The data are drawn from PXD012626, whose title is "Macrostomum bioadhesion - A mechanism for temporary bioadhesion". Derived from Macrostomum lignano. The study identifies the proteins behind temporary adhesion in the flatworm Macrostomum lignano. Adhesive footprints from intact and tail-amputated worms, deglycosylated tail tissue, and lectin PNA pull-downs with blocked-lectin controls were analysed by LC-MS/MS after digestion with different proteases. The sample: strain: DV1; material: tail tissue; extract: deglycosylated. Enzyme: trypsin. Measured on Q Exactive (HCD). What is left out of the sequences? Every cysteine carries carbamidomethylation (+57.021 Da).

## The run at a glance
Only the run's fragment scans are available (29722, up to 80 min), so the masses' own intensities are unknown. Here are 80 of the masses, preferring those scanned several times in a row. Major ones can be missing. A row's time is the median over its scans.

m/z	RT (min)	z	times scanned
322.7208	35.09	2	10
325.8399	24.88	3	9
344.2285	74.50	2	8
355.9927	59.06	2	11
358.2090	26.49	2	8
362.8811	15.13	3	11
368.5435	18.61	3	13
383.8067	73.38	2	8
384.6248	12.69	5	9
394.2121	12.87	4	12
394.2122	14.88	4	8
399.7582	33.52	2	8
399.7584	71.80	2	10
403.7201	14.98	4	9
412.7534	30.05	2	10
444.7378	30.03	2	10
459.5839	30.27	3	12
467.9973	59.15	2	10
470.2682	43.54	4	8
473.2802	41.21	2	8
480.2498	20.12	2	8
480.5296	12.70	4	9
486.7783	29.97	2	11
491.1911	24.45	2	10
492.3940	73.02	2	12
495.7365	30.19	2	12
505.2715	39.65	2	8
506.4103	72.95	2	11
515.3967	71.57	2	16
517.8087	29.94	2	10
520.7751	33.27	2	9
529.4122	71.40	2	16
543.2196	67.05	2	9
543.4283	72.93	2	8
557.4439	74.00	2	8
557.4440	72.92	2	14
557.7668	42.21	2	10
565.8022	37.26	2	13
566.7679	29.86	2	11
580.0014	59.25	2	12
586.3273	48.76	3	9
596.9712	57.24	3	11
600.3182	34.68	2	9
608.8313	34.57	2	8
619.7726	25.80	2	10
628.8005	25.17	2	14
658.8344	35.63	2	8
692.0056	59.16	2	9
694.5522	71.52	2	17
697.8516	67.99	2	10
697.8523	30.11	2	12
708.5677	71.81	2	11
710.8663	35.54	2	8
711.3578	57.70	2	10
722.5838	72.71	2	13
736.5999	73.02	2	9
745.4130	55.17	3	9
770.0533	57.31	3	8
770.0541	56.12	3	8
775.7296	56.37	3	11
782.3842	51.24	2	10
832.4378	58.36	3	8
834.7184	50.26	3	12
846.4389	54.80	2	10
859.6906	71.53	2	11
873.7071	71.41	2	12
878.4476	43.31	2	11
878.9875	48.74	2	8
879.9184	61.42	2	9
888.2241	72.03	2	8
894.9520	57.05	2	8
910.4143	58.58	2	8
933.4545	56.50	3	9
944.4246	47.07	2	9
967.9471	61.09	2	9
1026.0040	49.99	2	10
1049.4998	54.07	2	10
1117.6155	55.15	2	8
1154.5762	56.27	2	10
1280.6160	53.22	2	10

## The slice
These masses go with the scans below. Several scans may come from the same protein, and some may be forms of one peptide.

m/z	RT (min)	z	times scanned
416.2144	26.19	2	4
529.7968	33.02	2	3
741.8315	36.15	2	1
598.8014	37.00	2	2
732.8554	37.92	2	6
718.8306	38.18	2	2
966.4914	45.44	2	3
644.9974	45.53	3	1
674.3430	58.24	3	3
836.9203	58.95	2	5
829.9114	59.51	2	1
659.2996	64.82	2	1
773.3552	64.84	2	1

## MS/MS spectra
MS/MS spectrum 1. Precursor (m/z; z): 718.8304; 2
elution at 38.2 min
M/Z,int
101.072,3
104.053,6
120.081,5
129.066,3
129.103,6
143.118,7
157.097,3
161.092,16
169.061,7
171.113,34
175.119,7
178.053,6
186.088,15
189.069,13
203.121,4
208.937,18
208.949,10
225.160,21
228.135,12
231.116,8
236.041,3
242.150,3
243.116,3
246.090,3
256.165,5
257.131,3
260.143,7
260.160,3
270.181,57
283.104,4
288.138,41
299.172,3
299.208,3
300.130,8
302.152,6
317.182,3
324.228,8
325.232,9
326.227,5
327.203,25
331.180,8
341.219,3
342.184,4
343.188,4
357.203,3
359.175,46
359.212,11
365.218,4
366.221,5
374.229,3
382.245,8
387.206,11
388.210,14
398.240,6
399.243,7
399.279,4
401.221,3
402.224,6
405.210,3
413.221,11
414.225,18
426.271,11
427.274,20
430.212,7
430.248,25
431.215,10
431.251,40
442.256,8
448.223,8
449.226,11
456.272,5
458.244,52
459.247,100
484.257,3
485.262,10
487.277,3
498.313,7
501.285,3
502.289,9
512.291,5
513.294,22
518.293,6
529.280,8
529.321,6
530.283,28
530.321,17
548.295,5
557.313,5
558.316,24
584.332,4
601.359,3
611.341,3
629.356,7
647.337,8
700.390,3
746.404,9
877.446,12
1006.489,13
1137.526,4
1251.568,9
Assignment: GQNMEMVELTER (probable)
Assigned peaks:
m/z 101.072: imm. Q
m/z 104.053: imm. M
m/z 169.061: b2-NH3
m/z 175.119: y1
m/z 186.088: b2
m/z 283.104: b3-NH3
m/z 300.130: b3
m/z 405.210: y3
m/z 518.293: y4
m/z 647.337: y5
m/z 746.404: y6
m/z 877.446: y7
m/z 1006.489: y8
m/z 1137.526: y9
m/z 1251.568: y10

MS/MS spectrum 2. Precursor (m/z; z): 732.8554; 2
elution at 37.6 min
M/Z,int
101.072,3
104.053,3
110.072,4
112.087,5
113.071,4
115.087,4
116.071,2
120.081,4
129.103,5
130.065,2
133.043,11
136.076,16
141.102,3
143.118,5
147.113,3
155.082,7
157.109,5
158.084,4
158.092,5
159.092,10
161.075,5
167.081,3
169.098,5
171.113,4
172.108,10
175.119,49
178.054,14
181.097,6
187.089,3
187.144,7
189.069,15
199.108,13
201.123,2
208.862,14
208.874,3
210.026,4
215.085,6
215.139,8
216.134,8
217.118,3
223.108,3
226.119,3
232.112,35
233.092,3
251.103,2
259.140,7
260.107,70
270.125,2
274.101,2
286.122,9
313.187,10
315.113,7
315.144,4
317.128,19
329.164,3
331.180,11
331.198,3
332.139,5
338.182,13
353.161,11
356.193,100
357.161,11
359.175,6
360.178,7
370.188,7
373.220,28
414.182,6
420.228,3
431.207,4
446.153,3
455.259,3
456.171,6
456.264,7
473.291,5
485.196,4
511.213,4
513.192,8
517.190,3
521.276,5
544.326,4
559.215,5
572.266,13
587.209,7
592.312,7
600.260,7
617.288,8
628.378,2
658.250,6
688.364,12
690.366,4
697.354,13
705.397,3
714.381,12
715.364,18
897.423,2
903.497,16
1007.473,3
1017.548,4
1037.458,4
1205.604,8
Assignment: CVGMNPTIATCLK (confident)
Assigned peaks:
m/z 104.053: imm. M
m/z 129.103: y1-H2O
m/z 133.043: a1
m/z 147.113: y1
m/z 232.112: a2
m/z 260.107: b2
m/z 317.128: b3
m/z 420.228: y3
m/z 521.276: y4
m/z 592.312: y5
m/z 688.364: y6-NH3
m/z 705.397: y6
m/z 903.497: y8
m/z 1017.548: y9
m/z 1205.604: y11

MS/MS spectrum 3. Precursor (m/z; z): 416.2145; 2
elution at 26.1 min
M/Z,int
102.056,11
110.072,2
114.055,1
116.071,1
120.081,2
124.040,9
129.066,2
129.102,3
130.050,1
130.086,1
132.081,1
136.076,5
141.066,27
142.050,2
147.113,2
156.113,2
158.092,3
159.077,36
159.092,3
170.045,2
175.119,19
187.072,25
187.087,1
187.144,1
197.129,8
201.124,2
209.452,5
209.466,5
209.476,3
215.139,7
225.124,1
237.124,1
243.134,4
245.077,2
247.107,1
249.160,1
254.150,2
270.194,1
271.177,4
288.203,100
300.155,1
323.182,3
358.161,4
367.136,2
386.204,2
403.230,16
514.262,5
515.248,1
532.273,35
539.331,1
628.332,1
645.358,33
Assignment: GEIEDIR (confident)
Assigned peaks:
m/z 102.056: imm. E
m/z 158.092: y1-NH3
m/z 159.077: a2
m/z 175.119: y1
m/z 187.072: b2
m/z 215.139: int(EI-CO)
m/z 225.124: int(EI-H2O)
m/z 243.134: int(EI)
m/z 245.077: int(ED)
m/z 270.194: y2-H2O
m/z 271.177: y2-NH3
m/z 288.203: y2
m/z 300.155: b3
m/z 323.182: y5^2
m/z 358.161: int(IED)
m/z 386.204: y3-NH3
m/z 403.230: y3
m/z 514.262: y4-H2O
m/z 515.248: y4-NH3
m/z 532.273: y4
m/z 628.332: y5-NH3
m/z 645.358: y5

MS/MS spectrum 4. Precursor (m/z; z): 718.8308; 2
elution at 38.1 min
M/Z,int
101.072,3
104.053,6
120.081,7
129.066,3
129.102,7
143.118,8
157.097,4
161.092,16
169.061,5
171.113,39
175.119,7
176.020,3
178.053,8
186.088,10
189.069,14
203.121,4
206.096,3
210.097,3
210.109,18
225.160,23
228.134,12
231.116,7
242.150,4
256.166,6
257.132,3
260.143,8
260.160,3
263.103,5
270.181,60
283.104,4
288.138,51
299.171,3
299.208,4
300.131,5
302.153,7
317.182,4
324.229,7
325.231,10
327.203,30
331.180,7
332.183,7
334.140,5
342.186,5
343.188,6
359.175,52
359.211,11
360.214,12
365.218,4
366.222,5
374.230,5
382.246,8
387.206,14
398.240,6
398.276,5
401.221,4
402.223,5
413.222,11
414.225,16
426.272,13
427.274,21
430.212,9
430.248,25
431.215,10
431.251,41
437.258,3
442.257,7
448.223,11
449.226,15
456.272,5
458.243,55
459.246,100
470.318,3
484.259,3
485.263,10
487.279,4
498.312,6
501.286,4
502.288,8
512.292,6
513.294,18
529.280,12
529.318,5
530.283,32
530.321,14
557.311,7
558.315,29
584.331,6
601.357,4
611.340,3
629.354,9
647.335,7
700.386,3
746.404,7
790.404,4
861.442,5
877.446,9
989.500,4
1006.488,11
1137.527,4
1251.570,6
The same precursor as scan 1 and at about the same time. Shared peaks include that scan's b3, y1, y5, y6, y7, y8, y9 and y10.
Assignment: GQNMEMVELTER (probable)
Assigned peaks:
m/z 101.072: imm. Q
m/z 104.053: imm. M
m/z 169.061: b2-NH3
m/z 175.119: y1
m/z 186.088: b2
m/z 283.104: b3-NH3
m/z 300.131: b3
m/z 647.335: y5
m/z 746.404: y6
m/z 877.446: y7
m/z 1006.488: y8
m/z 1137.527: y9
m/z 1251.570: y10

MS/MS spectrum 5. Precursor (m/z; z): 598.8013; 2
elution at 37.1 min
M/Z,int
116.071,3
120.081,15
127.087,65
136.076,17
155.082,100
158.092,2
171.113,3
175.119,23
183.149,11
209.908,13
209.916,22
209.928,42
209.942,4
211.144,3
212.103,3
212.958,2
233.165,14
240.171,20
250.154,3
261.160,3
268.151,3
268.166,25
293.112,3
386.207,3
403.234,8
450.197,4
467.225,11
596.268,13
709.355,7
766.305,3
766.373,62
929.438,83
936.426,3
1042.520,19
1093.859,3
Assignment: GPIYGIEYER (confident)
Assigned peaks:
m/z 127.087: a2
m/z 136.076: imm. Y
m/z 155.082: b2
m/z 158.092: y1-NH3
m/z 171.113: int(GI)
m/z 175.119: y1
m/z 183.149: int(PI-CO)
m/z 211.144: int(PI)
m/z 240.171: a3
m/z 250.154: b3-H2O
m/z 268.166: b3
m/z 293.112: int(EY)
m/z 450.197: y3-NH3
m/z 467.225: y3
m/z 596.268: y4
m/z 709.355: y5
m/z 766.373: y6
m/z 929.438: y7
m/z 1042.520: y8

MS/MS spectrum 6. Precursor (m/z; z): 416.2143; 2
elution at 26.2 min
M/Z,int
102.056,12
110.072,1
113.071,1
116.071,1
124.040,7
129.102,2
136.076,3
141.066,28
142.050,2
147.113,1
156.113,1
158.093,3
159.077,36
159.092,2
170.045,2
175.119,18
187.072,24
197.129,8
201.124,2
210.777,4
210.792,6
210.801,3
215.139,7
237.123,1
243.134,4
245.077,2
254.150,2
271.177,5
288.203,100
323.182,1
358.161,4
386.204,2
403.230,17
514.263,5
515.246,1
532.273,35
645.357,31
The same precursor as scan 3 and at about the same time. Shared peaks include that scan's b2, y1, y2, y3, y4, y5 and y5^2.
Assignment: GEIEDIR (confident)
Assigned peaks:
m/z 102.056: imm. E
m/z 158.093: y1-NH3
m/z 159.077: a2
m/z 175.119: y1
m/z 187.072: b2
m/z 215.139: int(EI-CO)
m/z 243.134: int(EI)
m/z 245.077: int(ED)
m/z 271.177: y2-NH3
m/z 288.203: y2
m/z 323.182: y5^2
m/z 358.161: int(IED)
m/z 386.204: y3-NH3
m/z 403.230: y3
m/z 514.263: y4-H2O
m/z 515.246: y4-NH3
m/z 532.273: y4
m/z 645.357: y5

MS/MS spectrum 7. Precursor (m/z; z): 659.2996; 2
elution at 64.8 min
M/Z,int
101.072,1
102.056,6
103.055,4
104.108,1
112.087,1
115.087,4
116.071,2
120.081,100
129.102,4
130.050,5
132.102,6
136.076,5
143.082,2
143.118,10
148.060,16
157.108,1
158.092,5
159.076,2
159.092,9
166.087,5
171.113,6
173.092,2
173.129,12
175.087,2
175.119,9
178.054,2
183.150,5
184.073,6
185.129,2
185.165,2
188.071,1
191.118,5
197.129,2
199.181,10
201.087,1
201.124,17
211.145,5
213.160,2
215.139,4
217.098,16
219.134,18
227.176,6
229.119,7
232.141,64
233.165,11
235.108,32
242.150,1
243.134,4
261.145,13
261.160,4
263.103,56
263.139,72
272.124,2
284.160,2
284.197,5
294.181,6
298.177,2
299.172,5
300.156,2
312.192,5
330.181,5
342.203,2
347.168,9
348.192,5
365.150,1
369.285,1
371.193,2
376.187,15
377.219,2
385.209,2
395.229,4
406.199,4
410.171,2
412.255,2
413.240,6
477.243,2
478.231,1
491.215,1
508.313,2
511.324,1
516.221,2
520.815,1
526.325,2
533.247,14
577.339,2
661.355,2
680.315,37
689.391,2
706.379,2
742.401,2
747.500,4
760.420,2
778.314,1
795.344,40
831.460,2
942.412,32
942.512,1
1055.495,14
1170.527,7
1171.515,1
Assignment: FDLFDFWDGR (confident)
Assigned peaks:
m/z 112.087: imm. R-NH3
m/z 120.081: imm. F
m/z 157.108: y1-H2O
m/z 158.092: y1-NH3
m/z 159.092: imm. W
m/z 175.119: y1
m/z 201.124: int(DL-CO)
m/z 229.119: int(DL)
m/z 232.141: y2
m/z 233.165: int(LF-CO)
m/z 235.108: a2
m/z 261.160: int(LF)
m/z 263.103: b2
m/z 347.168: y3
m/z 348.192: a3
m/z 376.187: b3
m/z 410.171: int(FDF)
m/z 491.215: int(DLFD)
m/z 516.221: y4-NH3
m/z 533.247: y4
m/z 680.315: y5
m/z 778.314: y6-NH3
m/z 795.344: y6
m/z 942.412: y7
m/z 1055.495: y8
m/z 1170.527: y9

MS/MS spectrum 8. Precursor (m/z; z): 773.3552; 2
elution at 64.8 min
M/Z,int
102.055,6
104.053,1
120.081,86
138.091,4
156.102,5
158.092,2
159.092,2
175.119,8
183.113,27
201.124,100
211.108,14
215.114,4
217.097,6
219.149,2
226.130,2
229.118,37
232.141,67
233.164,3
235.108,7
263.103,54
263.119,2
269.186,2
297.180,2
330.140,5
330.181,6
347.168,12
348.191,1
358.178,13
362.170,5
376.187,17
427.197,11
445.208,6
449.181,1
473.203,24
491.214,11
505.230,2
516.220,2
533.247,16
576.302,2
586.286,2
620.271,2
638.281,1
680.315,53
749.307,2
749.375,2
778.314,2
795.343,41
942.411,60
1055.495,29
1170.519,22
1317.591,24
Against scan 7, this peptide measures about 228.11 Da heavier. Recurring here: that scan's y2, y3, y4, y5, y6, y7, y8 and y9. Shifted by that mass: that scan's b2 to 491.214 (b4 here).
Assignment: EVFDLFDFWDGR (confident)
Assigned peaks:
m/z 102.055: a1
m/z 120.081: imm. F
m/z 158.092: y1-NH3
m/z 159.092: imm. W
m/z 175.119: y1
m/z 201.124: a2
m/z 211.108: b2-H2O
m/z 215.114: y2-NH3
m/z 229.118: b2
m/z 232.141: y2
m/z 235.108: int(FD-CO)
m/z 263.103: int(FD)
m/z 330.140: y3-NH3
m/z 347.168: y3
m/z 348.191: a3
m/z 358.178: b3-H2O
m/z 362.170: int(VFD)
m/z 376.187: b3
m/z 449.181: int(DFW)
m/z 473.203: b4-H2O
m/z 491.214: b4
m/z 516.220: y4-NH3
m/z 533.247: y4
m/z 586.286: b5-H2O
m/z 680.315: y5
m/z 778.314: y6-NH3
m/z 795.343: y6
m/z 942.411: y7
m/z 1055.495: y8
m/z 1170.519: y9
m/z 1317.591: y10

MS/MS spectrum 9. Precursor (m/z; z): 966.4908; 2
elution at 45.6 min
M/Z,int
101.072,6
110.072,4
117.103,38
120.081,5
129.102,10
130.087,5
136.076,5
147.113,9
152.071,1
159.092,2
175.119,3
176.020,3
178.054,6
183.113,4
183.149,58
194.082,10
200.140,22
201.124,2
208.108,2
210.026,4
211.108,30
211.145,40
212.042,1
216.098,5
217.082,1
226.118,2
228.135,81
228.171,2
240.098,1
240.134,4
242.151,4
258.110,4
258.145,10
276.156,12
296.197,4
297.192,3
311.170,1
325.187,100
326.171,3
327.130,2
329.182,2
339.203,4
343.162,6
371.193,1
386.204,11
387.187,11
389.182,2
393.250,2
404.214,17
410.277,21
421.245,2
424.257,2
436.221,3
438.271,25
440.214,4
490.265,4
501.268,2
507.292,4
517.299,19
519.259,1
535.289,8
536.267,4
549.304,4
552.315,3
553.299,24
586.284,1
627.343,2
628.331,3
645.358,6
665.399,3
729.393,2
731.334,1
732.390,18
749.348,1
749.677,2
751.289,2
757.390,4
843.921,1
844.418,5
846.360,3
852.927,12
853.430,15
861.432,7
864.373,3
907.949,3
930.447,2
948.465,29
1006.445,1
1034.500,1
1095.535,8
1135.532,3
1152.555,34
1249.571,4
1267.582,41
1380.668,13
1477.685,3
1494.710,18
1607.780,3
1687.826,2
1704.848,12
Assignment: VQPLNIDGFSESQLQEK (confident)
Assigned peaks:
m/z 101.072: imm. Q
m/z 120.081: imm. F
m/z 129.102: y1-H2O
m/z 130.087: y1-NH3
m/z 147.113: y1
m/z 183.149: int(PL-CO)
m/z 200.140: a2
m/z 211.108: b2-NH3
m/z 211.145: int(PL)
m/z 216.098: int(SQ)
m/z 217.082: int(SE)
m/z 226.118: int(QP)
m/z 228.135: b2
m/z 240.098: int(QE-H2O)
m/z 242.151: int(QL)
m/z 258.110: int(QE)
m/z 258.145: y2-H2O
m/z 276.156: y2
m/z 297.192: a3
m/z 311.170: int(SQL-H2O)
m/z 325.187: b3
m/z 329.182: int(SQL)
m/z 339.203: int(QPL)
m/z 343.162: int(NID)
m/z 371.193: int(LQE)
m/z 386.204: y3-H2O
m/z 387.187: y3-NH3
m/z 404.214: y3
m/z 410.277: a4
m/z 421.245: b4-NH3
m/z 438.271: b4
m/z 517.299: y4
m/z 535.289: b5-NH3
m/z 552.315: b5
m/z 553.299: int(PLNID)
m/z 627.343: y5-H2O
m/z 628.331: y5-NH3
m/z 645.358: y5
m/z 665.399: b6
m/z 732.390: y6
m/z 843.921: y15-H2O^2
m/z 852.927: y15^2
m/z 853.430: y15^2 13C
m/z 861.432: y7
m/z 907.949: y16-H2O^2
m/z 930.447: y8-H2O
m/z 948.465: y8
m/z 1095.535: y9
m/z 1135.532: y10-NH3
m/z 1152.555: y10
m/z 1249.571: y11-H2O
m/z 1267.582: y11
m/z 1380.668: y12
m/z 1477.685: y13-NH3
m/z 1494.710: y13
m/z 1607.780: y14
m/z 1687.826: y15-NH3
m/z 1704.848: y15

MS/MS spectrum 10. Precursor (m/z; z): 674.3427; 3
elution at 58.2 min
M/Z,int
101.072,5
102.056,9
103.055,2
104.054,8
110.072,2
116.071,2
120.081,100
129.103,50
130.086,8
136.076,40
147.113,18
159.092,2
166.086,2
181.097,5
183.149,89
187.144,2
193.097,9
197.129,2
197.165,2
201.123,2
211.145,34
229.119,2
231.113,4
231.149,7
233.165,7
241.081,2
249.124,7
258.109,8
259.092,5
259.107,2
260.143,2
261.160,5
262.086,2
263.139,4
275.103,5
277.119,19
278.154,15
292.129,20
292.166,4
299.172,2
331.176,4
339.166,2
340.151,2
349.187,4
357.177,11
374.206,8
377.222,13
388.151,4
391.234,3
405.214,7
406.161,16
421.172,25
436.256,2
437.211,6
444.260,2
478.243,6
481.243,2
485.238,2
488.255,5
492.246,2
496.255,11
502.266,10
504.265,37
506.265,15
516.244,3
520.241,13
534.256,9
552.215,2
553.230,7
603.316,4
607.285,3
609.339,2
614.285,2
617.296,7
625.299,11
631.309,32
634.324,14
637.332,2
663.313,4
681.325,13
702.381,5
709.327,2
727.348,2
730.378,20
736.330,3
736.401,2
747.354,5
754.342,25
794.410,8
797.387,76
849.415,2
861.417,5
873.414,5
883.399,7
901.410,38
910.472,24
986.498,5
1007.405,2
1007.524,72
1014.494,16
Assignment: GYKFEEFLPIYQEVMK (confident)
Assigned peaks:
m/z 101.072: imm. Q
m/z 102.056: imm. E
m/z 104.054: imm. M
m/z 120.081: imm. F
m/z 129.103: y1-H2O
m/z 130.086: y1-NH3
m/z 136.076: imm. Y
m/z 147.113: y1
m/z 183.149: int(LP-CO)
m/z 193.097: a2
m/z 201.123: int(EV-CO)
m/z 211.145: int(LP)
m/z 229.119: int(EV)
m/z 233.165: int(FL-CO)
m/z 241.081: int(EE-H2O)
m/z 249.124: int(FE-CO)
m/z 258.109: int(QE)
m/z 259.092: int(EE)
m/z 259.107: int(FE-H2O)
m/z 260.143: y2-H2O
m/z 261.160: int(FL)
m/z 277.119: int(FE)
m/z 278.154: y2
m/z 292.129: int(YQ)
m/z 292.166: int(YK)
m/z 331.176: b3-H2O
m/z 339.166: int(QEV-H2O)
m/z 349.187: b3
m/z 357.177: int(QEV)
m/z 374.206: int(PIY)
m/z 377.222: y3
m/z 388.151: int(FEE-H2O)
m/z 405.214: int(KFE)
m/z 406.161: int(FEE)
m/z 421.172: int(YQE)
m/z 478.243: b4-H2O
m/z 488.255: y4-H2O
m/z 496.255: b4
m/z 502.266: int(PIYQ)
m/z 504.265: y8^2
m/z 506.265: y4
m/z 520.241: int(YQEV)
m/z 534.256: int(KFEE)
m/z 553.230: int(FEEF)
m/z 607.285: b5-H2O
m/z 617.296: y5-NH3
m/z 625.299: b5
m/z 631.309: int(PIYQE)
m/z 634.324: y5
m/z 730.378: int(PIYQEV)
m/z 736.330: b6-H2O
m/z 754.342: b6
m/z 797.387: y6
m/z 873.414: a7
m/z 883.399: b7-H2O
m/z 901.410: b7
m/z 910.472: y7
m/z 986.498: a8
m/z 1007.524: y8
m/z 1014.494: b8

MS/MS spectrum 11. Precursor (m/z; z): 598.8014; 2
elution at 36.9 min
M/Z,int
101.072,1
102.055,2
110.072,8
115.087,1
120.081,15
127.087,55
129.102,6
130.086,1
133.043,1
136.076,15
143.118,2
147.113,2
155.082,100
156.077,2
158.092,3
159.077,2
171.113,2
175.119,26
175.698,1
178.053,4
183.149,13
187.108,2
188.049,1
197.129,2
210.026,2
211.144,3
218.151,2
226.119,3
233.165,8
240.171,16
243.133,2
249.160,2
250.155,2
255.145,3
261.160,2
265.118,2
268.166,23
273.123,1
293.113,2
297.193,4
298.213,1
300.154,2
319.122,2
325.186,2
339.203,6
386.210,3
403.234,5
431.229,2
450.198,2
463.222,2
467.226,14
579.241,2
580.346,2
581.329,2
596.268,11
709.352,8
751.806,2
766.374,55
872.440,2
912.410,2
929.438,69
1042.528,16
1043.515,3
Same precursor as scan 5 and at about the same time. Shared peaks include that scan's b3, y1, y3, y4, y5, y6, y7 and y8.
Assignment: GPIYGIEYER (confident)
Assigned peaks:
m/z 102.055: imm. E
m/z 127.087: a2
m/z 136.076: imm. Y
m/z 143.118: int(GI-CO)
m/z 155.082: b2
m/z 158.092: y1-NH3
m/z 171.113: int(GI)
m/z 175.119: y1
m/z 183.149: int(PI-CO)
m/z 211.144: int(PI)
m/z 240.171: a3
m/z 243.133: int(IE)
m/z 250.155: b3-H2O
m/z 265.118: int(EY-CO)
m/z 268.166: b3
m/z 293.113: int(EY)
m/z 300.154: int(GIE)
m/z 403.234: a4
m/z 431.229: b4
m/z 450.198: y3-NH3
m/z 463.222: int(YGIE)
m/z 467.226: y3
m/z 579.241: y4-NH3
m/z 596.268: y4
m/z 709.352: y5
m/z 766.374: y6
m/z 912.410: y7-NH3
m/z 929.438: y7
m/z 1042.528: y8

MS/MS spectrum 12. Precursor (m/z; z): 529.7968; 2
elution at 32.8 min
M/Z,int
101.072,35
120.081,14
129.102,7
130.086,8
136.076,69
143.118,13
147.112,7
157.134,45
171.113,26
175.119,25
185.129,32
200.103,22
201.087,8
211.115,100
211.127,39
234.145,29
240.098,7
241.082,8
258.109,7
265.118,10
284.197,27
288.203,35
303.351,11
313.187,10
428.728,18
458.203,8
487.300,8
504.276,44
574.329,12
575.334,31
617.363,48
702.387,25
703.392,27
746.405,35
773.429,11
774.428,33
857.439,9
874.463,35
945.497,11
Assignment: LAQEISELR (confident)
Assigned peaks:
m/z 101.072: imm. Q
m/z 157.134: a2
m/z 175.119: y1
m/z 185.129: b2
m/z 288.203: y2
m/z 313.187: b3
m/z 428.728: y7-H2O^2
m/z 504.276: y4
m/z 617.363: y5
m/z 746.405: y6
m/z 857.439: y7-NH3
m/z 874.463: y7
m/z 945.497: y8
Probable co-eluting peptide: GLLAQSGAIAR (2+, m/z 528.81): b2 171.113, b3 284.197, y5 487.300, y6 574.329, y7 702.387, y8 773.429

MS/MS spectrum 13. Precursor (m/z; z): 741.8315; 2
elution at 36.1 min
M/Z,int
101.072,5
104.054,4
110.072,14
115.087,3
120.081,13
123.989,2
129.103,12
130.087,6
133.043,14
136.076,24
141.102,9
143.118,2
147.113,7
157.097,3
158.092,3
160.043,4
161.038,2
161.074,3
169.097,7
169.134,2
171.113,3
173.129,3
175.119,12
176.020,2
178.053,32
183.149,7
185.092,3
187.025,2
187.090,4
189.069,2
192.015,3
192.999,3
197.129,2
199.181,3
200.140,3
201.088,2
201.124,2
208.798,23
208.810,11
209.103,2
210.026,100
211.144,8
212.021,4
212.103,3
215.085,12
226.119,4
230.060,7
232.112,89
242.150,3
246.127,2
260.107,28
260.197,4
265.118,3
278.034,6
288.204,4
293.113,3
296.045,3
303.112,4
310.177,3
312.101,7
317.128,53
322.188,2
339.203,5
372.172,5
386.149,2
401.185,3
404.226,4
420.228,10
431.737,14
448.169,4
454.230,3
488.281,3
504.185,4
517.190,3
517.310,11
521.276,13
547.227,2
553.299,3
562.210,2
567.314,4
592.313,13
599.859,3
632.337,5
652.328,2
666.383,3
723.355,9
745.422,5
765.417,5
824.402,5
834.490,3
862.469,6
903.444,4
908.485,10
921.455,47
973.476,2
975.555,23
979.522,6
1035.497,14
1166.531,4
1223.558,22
Assignment: CVGMNPTMATCLK (confident)
Assigned peaks:
m/z 104.054: imm. M
m/z 129.103: y1-H2O
m/z 130.087: y1-NH3
m/z 133.043: a1
m/z 147.113: y1
m/z 232.112: a2
m/z 260.107: b2
m/z 260.197: y2
m/z 303.112: int(GMN)
m/z 317.128: b3
m/z 401.185: int(PTMA)
m/z 420.228: y3
m/z 448.169: b4
m/z 521.276: y4
m/z 562.210: b5
m/z 592.313: y5
m/z 723.355: y6
m/z 824.402: y7
m/z 903.444: y8-H2O
m/z 921.455: y8
m/z 1035.497: y9
m/z 1166.531: y10
m/z 1223.558: y11

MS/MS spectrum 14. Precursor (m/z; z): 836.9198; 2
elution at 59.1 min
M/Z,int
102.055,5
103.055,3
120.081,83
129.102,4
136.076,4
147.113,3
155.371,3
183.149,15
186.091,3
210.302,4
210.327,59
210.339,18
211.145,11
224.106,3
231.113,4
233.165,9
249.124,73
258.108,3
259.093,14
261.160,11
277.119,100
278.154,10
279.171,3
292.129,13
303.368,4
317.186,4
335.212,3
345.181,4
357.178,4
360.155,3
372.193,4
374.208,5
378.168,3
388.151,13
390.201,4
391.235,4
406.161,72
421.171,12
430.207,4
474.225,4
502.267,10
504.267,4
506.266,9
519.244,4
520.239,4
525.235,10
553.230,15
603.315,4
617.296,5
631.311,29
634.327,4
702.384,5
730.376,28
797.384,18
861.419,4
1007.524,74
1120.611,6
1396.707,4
Compared with scan 10, this peptide measures about 348.18 Da lighter. The peaks in common include that scan's y1, y2, y4, y5, y6, y8 and y8^2. Shifted by that mass: scan 10's b5 to 277.119 (b2 here), b6 to 406.161 (b3 here), b7 to 553.230 (b4 here).
Assignment: FEEFLPIYQEVMK (confident)
Assigned peaks:
m/z 102.055: imm. E
m/z 120.081: imm. F
m/z 129.102: y1-H2O
m/z 136.076: imm. Y
m/z 147.113: y1
m/z 183.149: int(LP-CO)
m/z 211.145: int(LP)
m/z 233.165: int(FL-CO)
m/z 249.124: a2
m/z 258.108: int(QE)
m/z 259.093: int(EE)
m/z 261.160: int(FL)
m/z 277.119: b2
m/z 278.154: y2
m/z 292.129: int(YQ)
m/z 357.178: int(QEV)
m/z 372.193: int(EFL-H2O)
m/z 374.208: int(PIY)
m/z 378.168: a3
m/z 388.151: b3-H2O
m/z 390.201: int(EFL)
m/z 406.161: b3
m/z 421.171: int(YQE)
m/z 502.267: int(PIYQ)
m/z 504.267: y8^2
m/z 506.266: y4
m/z 519.244: int(EEFL)
m/z 520.239: int(YQEV)
m/z 525.235: a4
m/z 553.230: b4
m/z 617.296: y5-NH3
m/z 631.311: int(PIYQE)
m/z 634.327: y5
m/z 730.376: int(PIYQEV)
m/z 797.384: y6
m/z 1007.524: y8
m/z 1120.611: y9
m/z 1396.707: y11

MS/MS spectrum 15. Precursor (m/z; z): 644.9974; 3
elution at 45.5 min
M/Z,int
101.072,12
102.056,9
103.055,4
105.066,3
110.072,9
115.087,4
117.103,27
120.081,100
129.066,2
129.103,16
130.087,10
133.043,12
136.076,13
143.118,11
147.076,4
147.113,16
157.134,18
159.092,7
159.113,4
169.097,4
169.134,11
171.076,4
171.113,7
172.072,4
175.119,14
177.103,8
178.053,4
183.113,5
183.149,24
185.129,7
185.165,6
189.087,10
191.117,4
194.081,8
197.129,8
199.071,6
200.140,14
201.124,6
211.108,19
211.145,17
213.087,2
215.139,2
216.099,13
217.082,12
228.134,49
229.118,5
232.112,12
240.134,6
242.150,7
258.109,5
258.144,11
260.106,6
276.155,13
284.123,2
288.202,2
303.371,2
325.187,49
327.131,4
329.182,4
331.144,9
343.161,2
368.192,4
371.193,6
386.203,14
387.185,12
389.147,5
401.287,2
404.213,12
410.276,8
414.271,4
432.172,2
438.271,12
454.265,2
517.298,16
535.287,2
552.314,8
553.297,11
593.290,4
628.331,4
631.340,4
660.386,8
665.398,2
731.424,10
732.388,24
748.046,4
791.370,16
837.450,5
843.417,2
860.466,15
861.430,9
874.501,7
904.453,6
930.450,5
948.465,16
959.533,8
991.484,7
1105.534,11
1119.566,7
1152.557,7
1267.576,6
Assignment: VQPLNIDGFSESQLQEK selected as M+1 (confident)
Assigned peaks:
m/z 101.072: imm. Q
m/z 102.056: imm. E
m/z 120.081: imm. F
m/z 129.103: y1-H2O
m/z 130.087: y1-NH3
m/z 147.113: y1
m/z 183.149: int(PL-CO)
m/z 189.087: int(SE-CO)
m/z 199.071: int(SE-H2O)
m/z 200.140: a2
m/z 201.124: int(ID-CO)
m/z 211.108: b2-NH3
m/z 211.145: int(PL)
m/z 216.099: int(SQ)
m/z 217.082: int(SE)
m/z 228.134: b2
m/z 229.118: int(ID)
m/z 242.150: int(QL)
m/z 258.109: int(QE)
m/z 258.144: y2-H2O
m/z 276.155: y2
m/z 325.187: b3
m/z 329.182: int(SQL)
m/z 343.161: int(NID)
m/z 371.193: int(LQE)
m/z 386.203: y3-H2O
m/z 387.185: y3-NH3
m/z 404.213: y3
m/z 410.276: a4
m/z 432.172: int(SESQ)
m/z 438.271: b4
m/z 517.298: y4
m/z 535.287: b5-NH3
m/z 552.314: b5
m/z 553.297: int(PLNID)
m/z 628.331: y5-NH3
m/z 665.398: b6
m/z 732.388: y6
m/z 837.450: b8
m/z 843.417: y7-H2O
m/z 861.430: y7
m/z 930.450: y8-H2O
m/z 948.465: y8
m/z 1152.557: y10
m/z 1267.576: y11

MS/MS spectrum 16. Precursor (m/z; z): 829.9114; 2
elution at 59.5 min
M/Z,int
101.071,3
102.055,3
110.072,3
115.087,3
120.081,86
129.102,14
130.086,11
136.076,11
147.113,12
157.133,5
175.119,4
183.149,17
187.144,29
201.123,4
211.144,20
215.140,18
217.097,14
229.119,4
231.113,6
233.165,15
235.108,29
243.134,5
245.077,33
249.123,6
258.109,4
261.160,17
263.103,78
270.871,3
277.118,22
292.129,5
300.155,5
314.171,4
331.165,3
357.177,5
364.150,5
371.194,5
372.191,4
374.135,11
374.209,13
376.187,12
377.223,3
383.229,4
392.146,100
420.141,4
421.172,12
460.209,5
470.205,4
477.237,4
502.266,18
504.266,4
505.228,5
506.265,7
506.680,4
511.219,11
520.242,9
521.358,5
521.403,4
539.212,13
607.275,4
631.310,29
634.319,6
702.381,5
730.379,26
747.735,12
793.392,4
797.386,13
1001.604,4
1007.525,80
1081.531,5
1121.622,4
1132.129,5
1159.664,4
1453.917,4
Assignment: FDEFLPIYQEVMK (confident)
Assigned peaks:
m/z 101.071: imm. Q
m/z 102.055: imm. E
m/z 120.081: imm. F
m/z 129.102: y1-H2O
m/z 130.086: y1-NH3
m/z 136.076: imm. Y
m/z 147.113: y1
m/z 183.149: int(LP-CO)
m/z 201.123: int(EV-CO)
m/z 211.144: int(LP)
m/z 229.119: int(EV)
m/z 233.165: int(FL-CO)
m/z 235.108: a2
m/z 245.077: int(DE)
m/z 249.123: int(EF-CO)
m/z 258.109: int(QE)
m/z 261.160: int(FL)
m/z 263.103: b2
m/z 277.118: int(EF)
m/z 292.129: int(YQ)
m/z 357.177: int(QEV)
m/z 364.150: a3
m/z 374.135: b3-H2O
m/z 374.209: int(PIY)
m/z 377.223: y3
m/z 392.146: b3
m/z 421.172: int(YQE)
m/z 502.266: int(PIYQ)
m/z 504.266: y8^2
m/z 505.228: int(DEFL)
m/z 506.265: y4
m/z 511.219: a4
m/z 520.242: int(YQEV)
m/z 539.212: b4
m/z 631.310: int(PIYQE)
m/z 634.319: y5
m/z 730.379: int(PIYQEV)
m/z 797.386: y6
m/z 1007.525: y8

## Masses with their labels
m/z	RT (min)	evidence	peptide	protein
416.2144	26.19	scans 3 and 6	GEIEDIR	EF-hand domain-containing protein (A0A267GMP6)
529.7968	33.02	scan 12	LAQEISELR	Troponin T, skeletal muscle (A0A1I8IF94)
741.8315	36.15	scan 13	CVGMNPTMATCLK	a variant or close relative of EF-hand domain-containing protein (A0A267GMP6)
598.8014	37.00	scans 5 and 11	GPIYGIEYER	Troponin T, skeletal muscle (A0A1I8IF94)
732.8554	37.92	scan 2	CVGMNPTIATCLK	EF-hand domain-containing protein (A0A267GMP6)
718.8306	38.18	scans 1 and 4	GQNMEMVELTER	Troponin T, skeletal muscle (A0A1I8IF94)
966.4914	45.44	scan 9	VQPLNIDGFSESQLQEK	Troponin T, skeletal muscle (A0A1I8IF94)
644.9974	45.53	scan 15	VQPLNIDGFSESQLQEK selected as M+1	Troponin T, skeletal muscle (A0A1I8IF94)
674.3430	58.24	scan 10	GYKFEEFLPIYQEVMK	EF-hand domain-containing protein (A0A267GMP6)
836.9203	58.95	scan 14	FEEFLPIYQEVMK	EF-hand domain-containing protein (A0A267GMP6)
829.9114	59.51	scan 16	FDEFLPIYQEVMK	a variant or close relative of EF-hand domain-containing protein (A0A267GMP6)
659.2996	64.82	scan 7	FDLFDFWDGR	EF-hand domain-containing protein (A0A267GMP6)
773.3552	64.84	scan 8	EVFDLFDFWDGR	EF-hand domain-containing protein (A0A267GMP6)

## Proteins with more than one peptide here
- Scans 1, 4, 5, 9, 11, 12 and 15: 4 peptides of Troponin T, skeletal muscle (A0A1I8IF94). These scans cover residues 749-757, 871-887, 911-922 and 980-989 of its 1656 residues.
- Scans 2, 3, 6, 7, 8, 10, 13, 14 and 16: 8 peptides of EF-hand domain-containing protein (BOX15_Mlig029894g3, A0A267GMP6) or of its close relatives.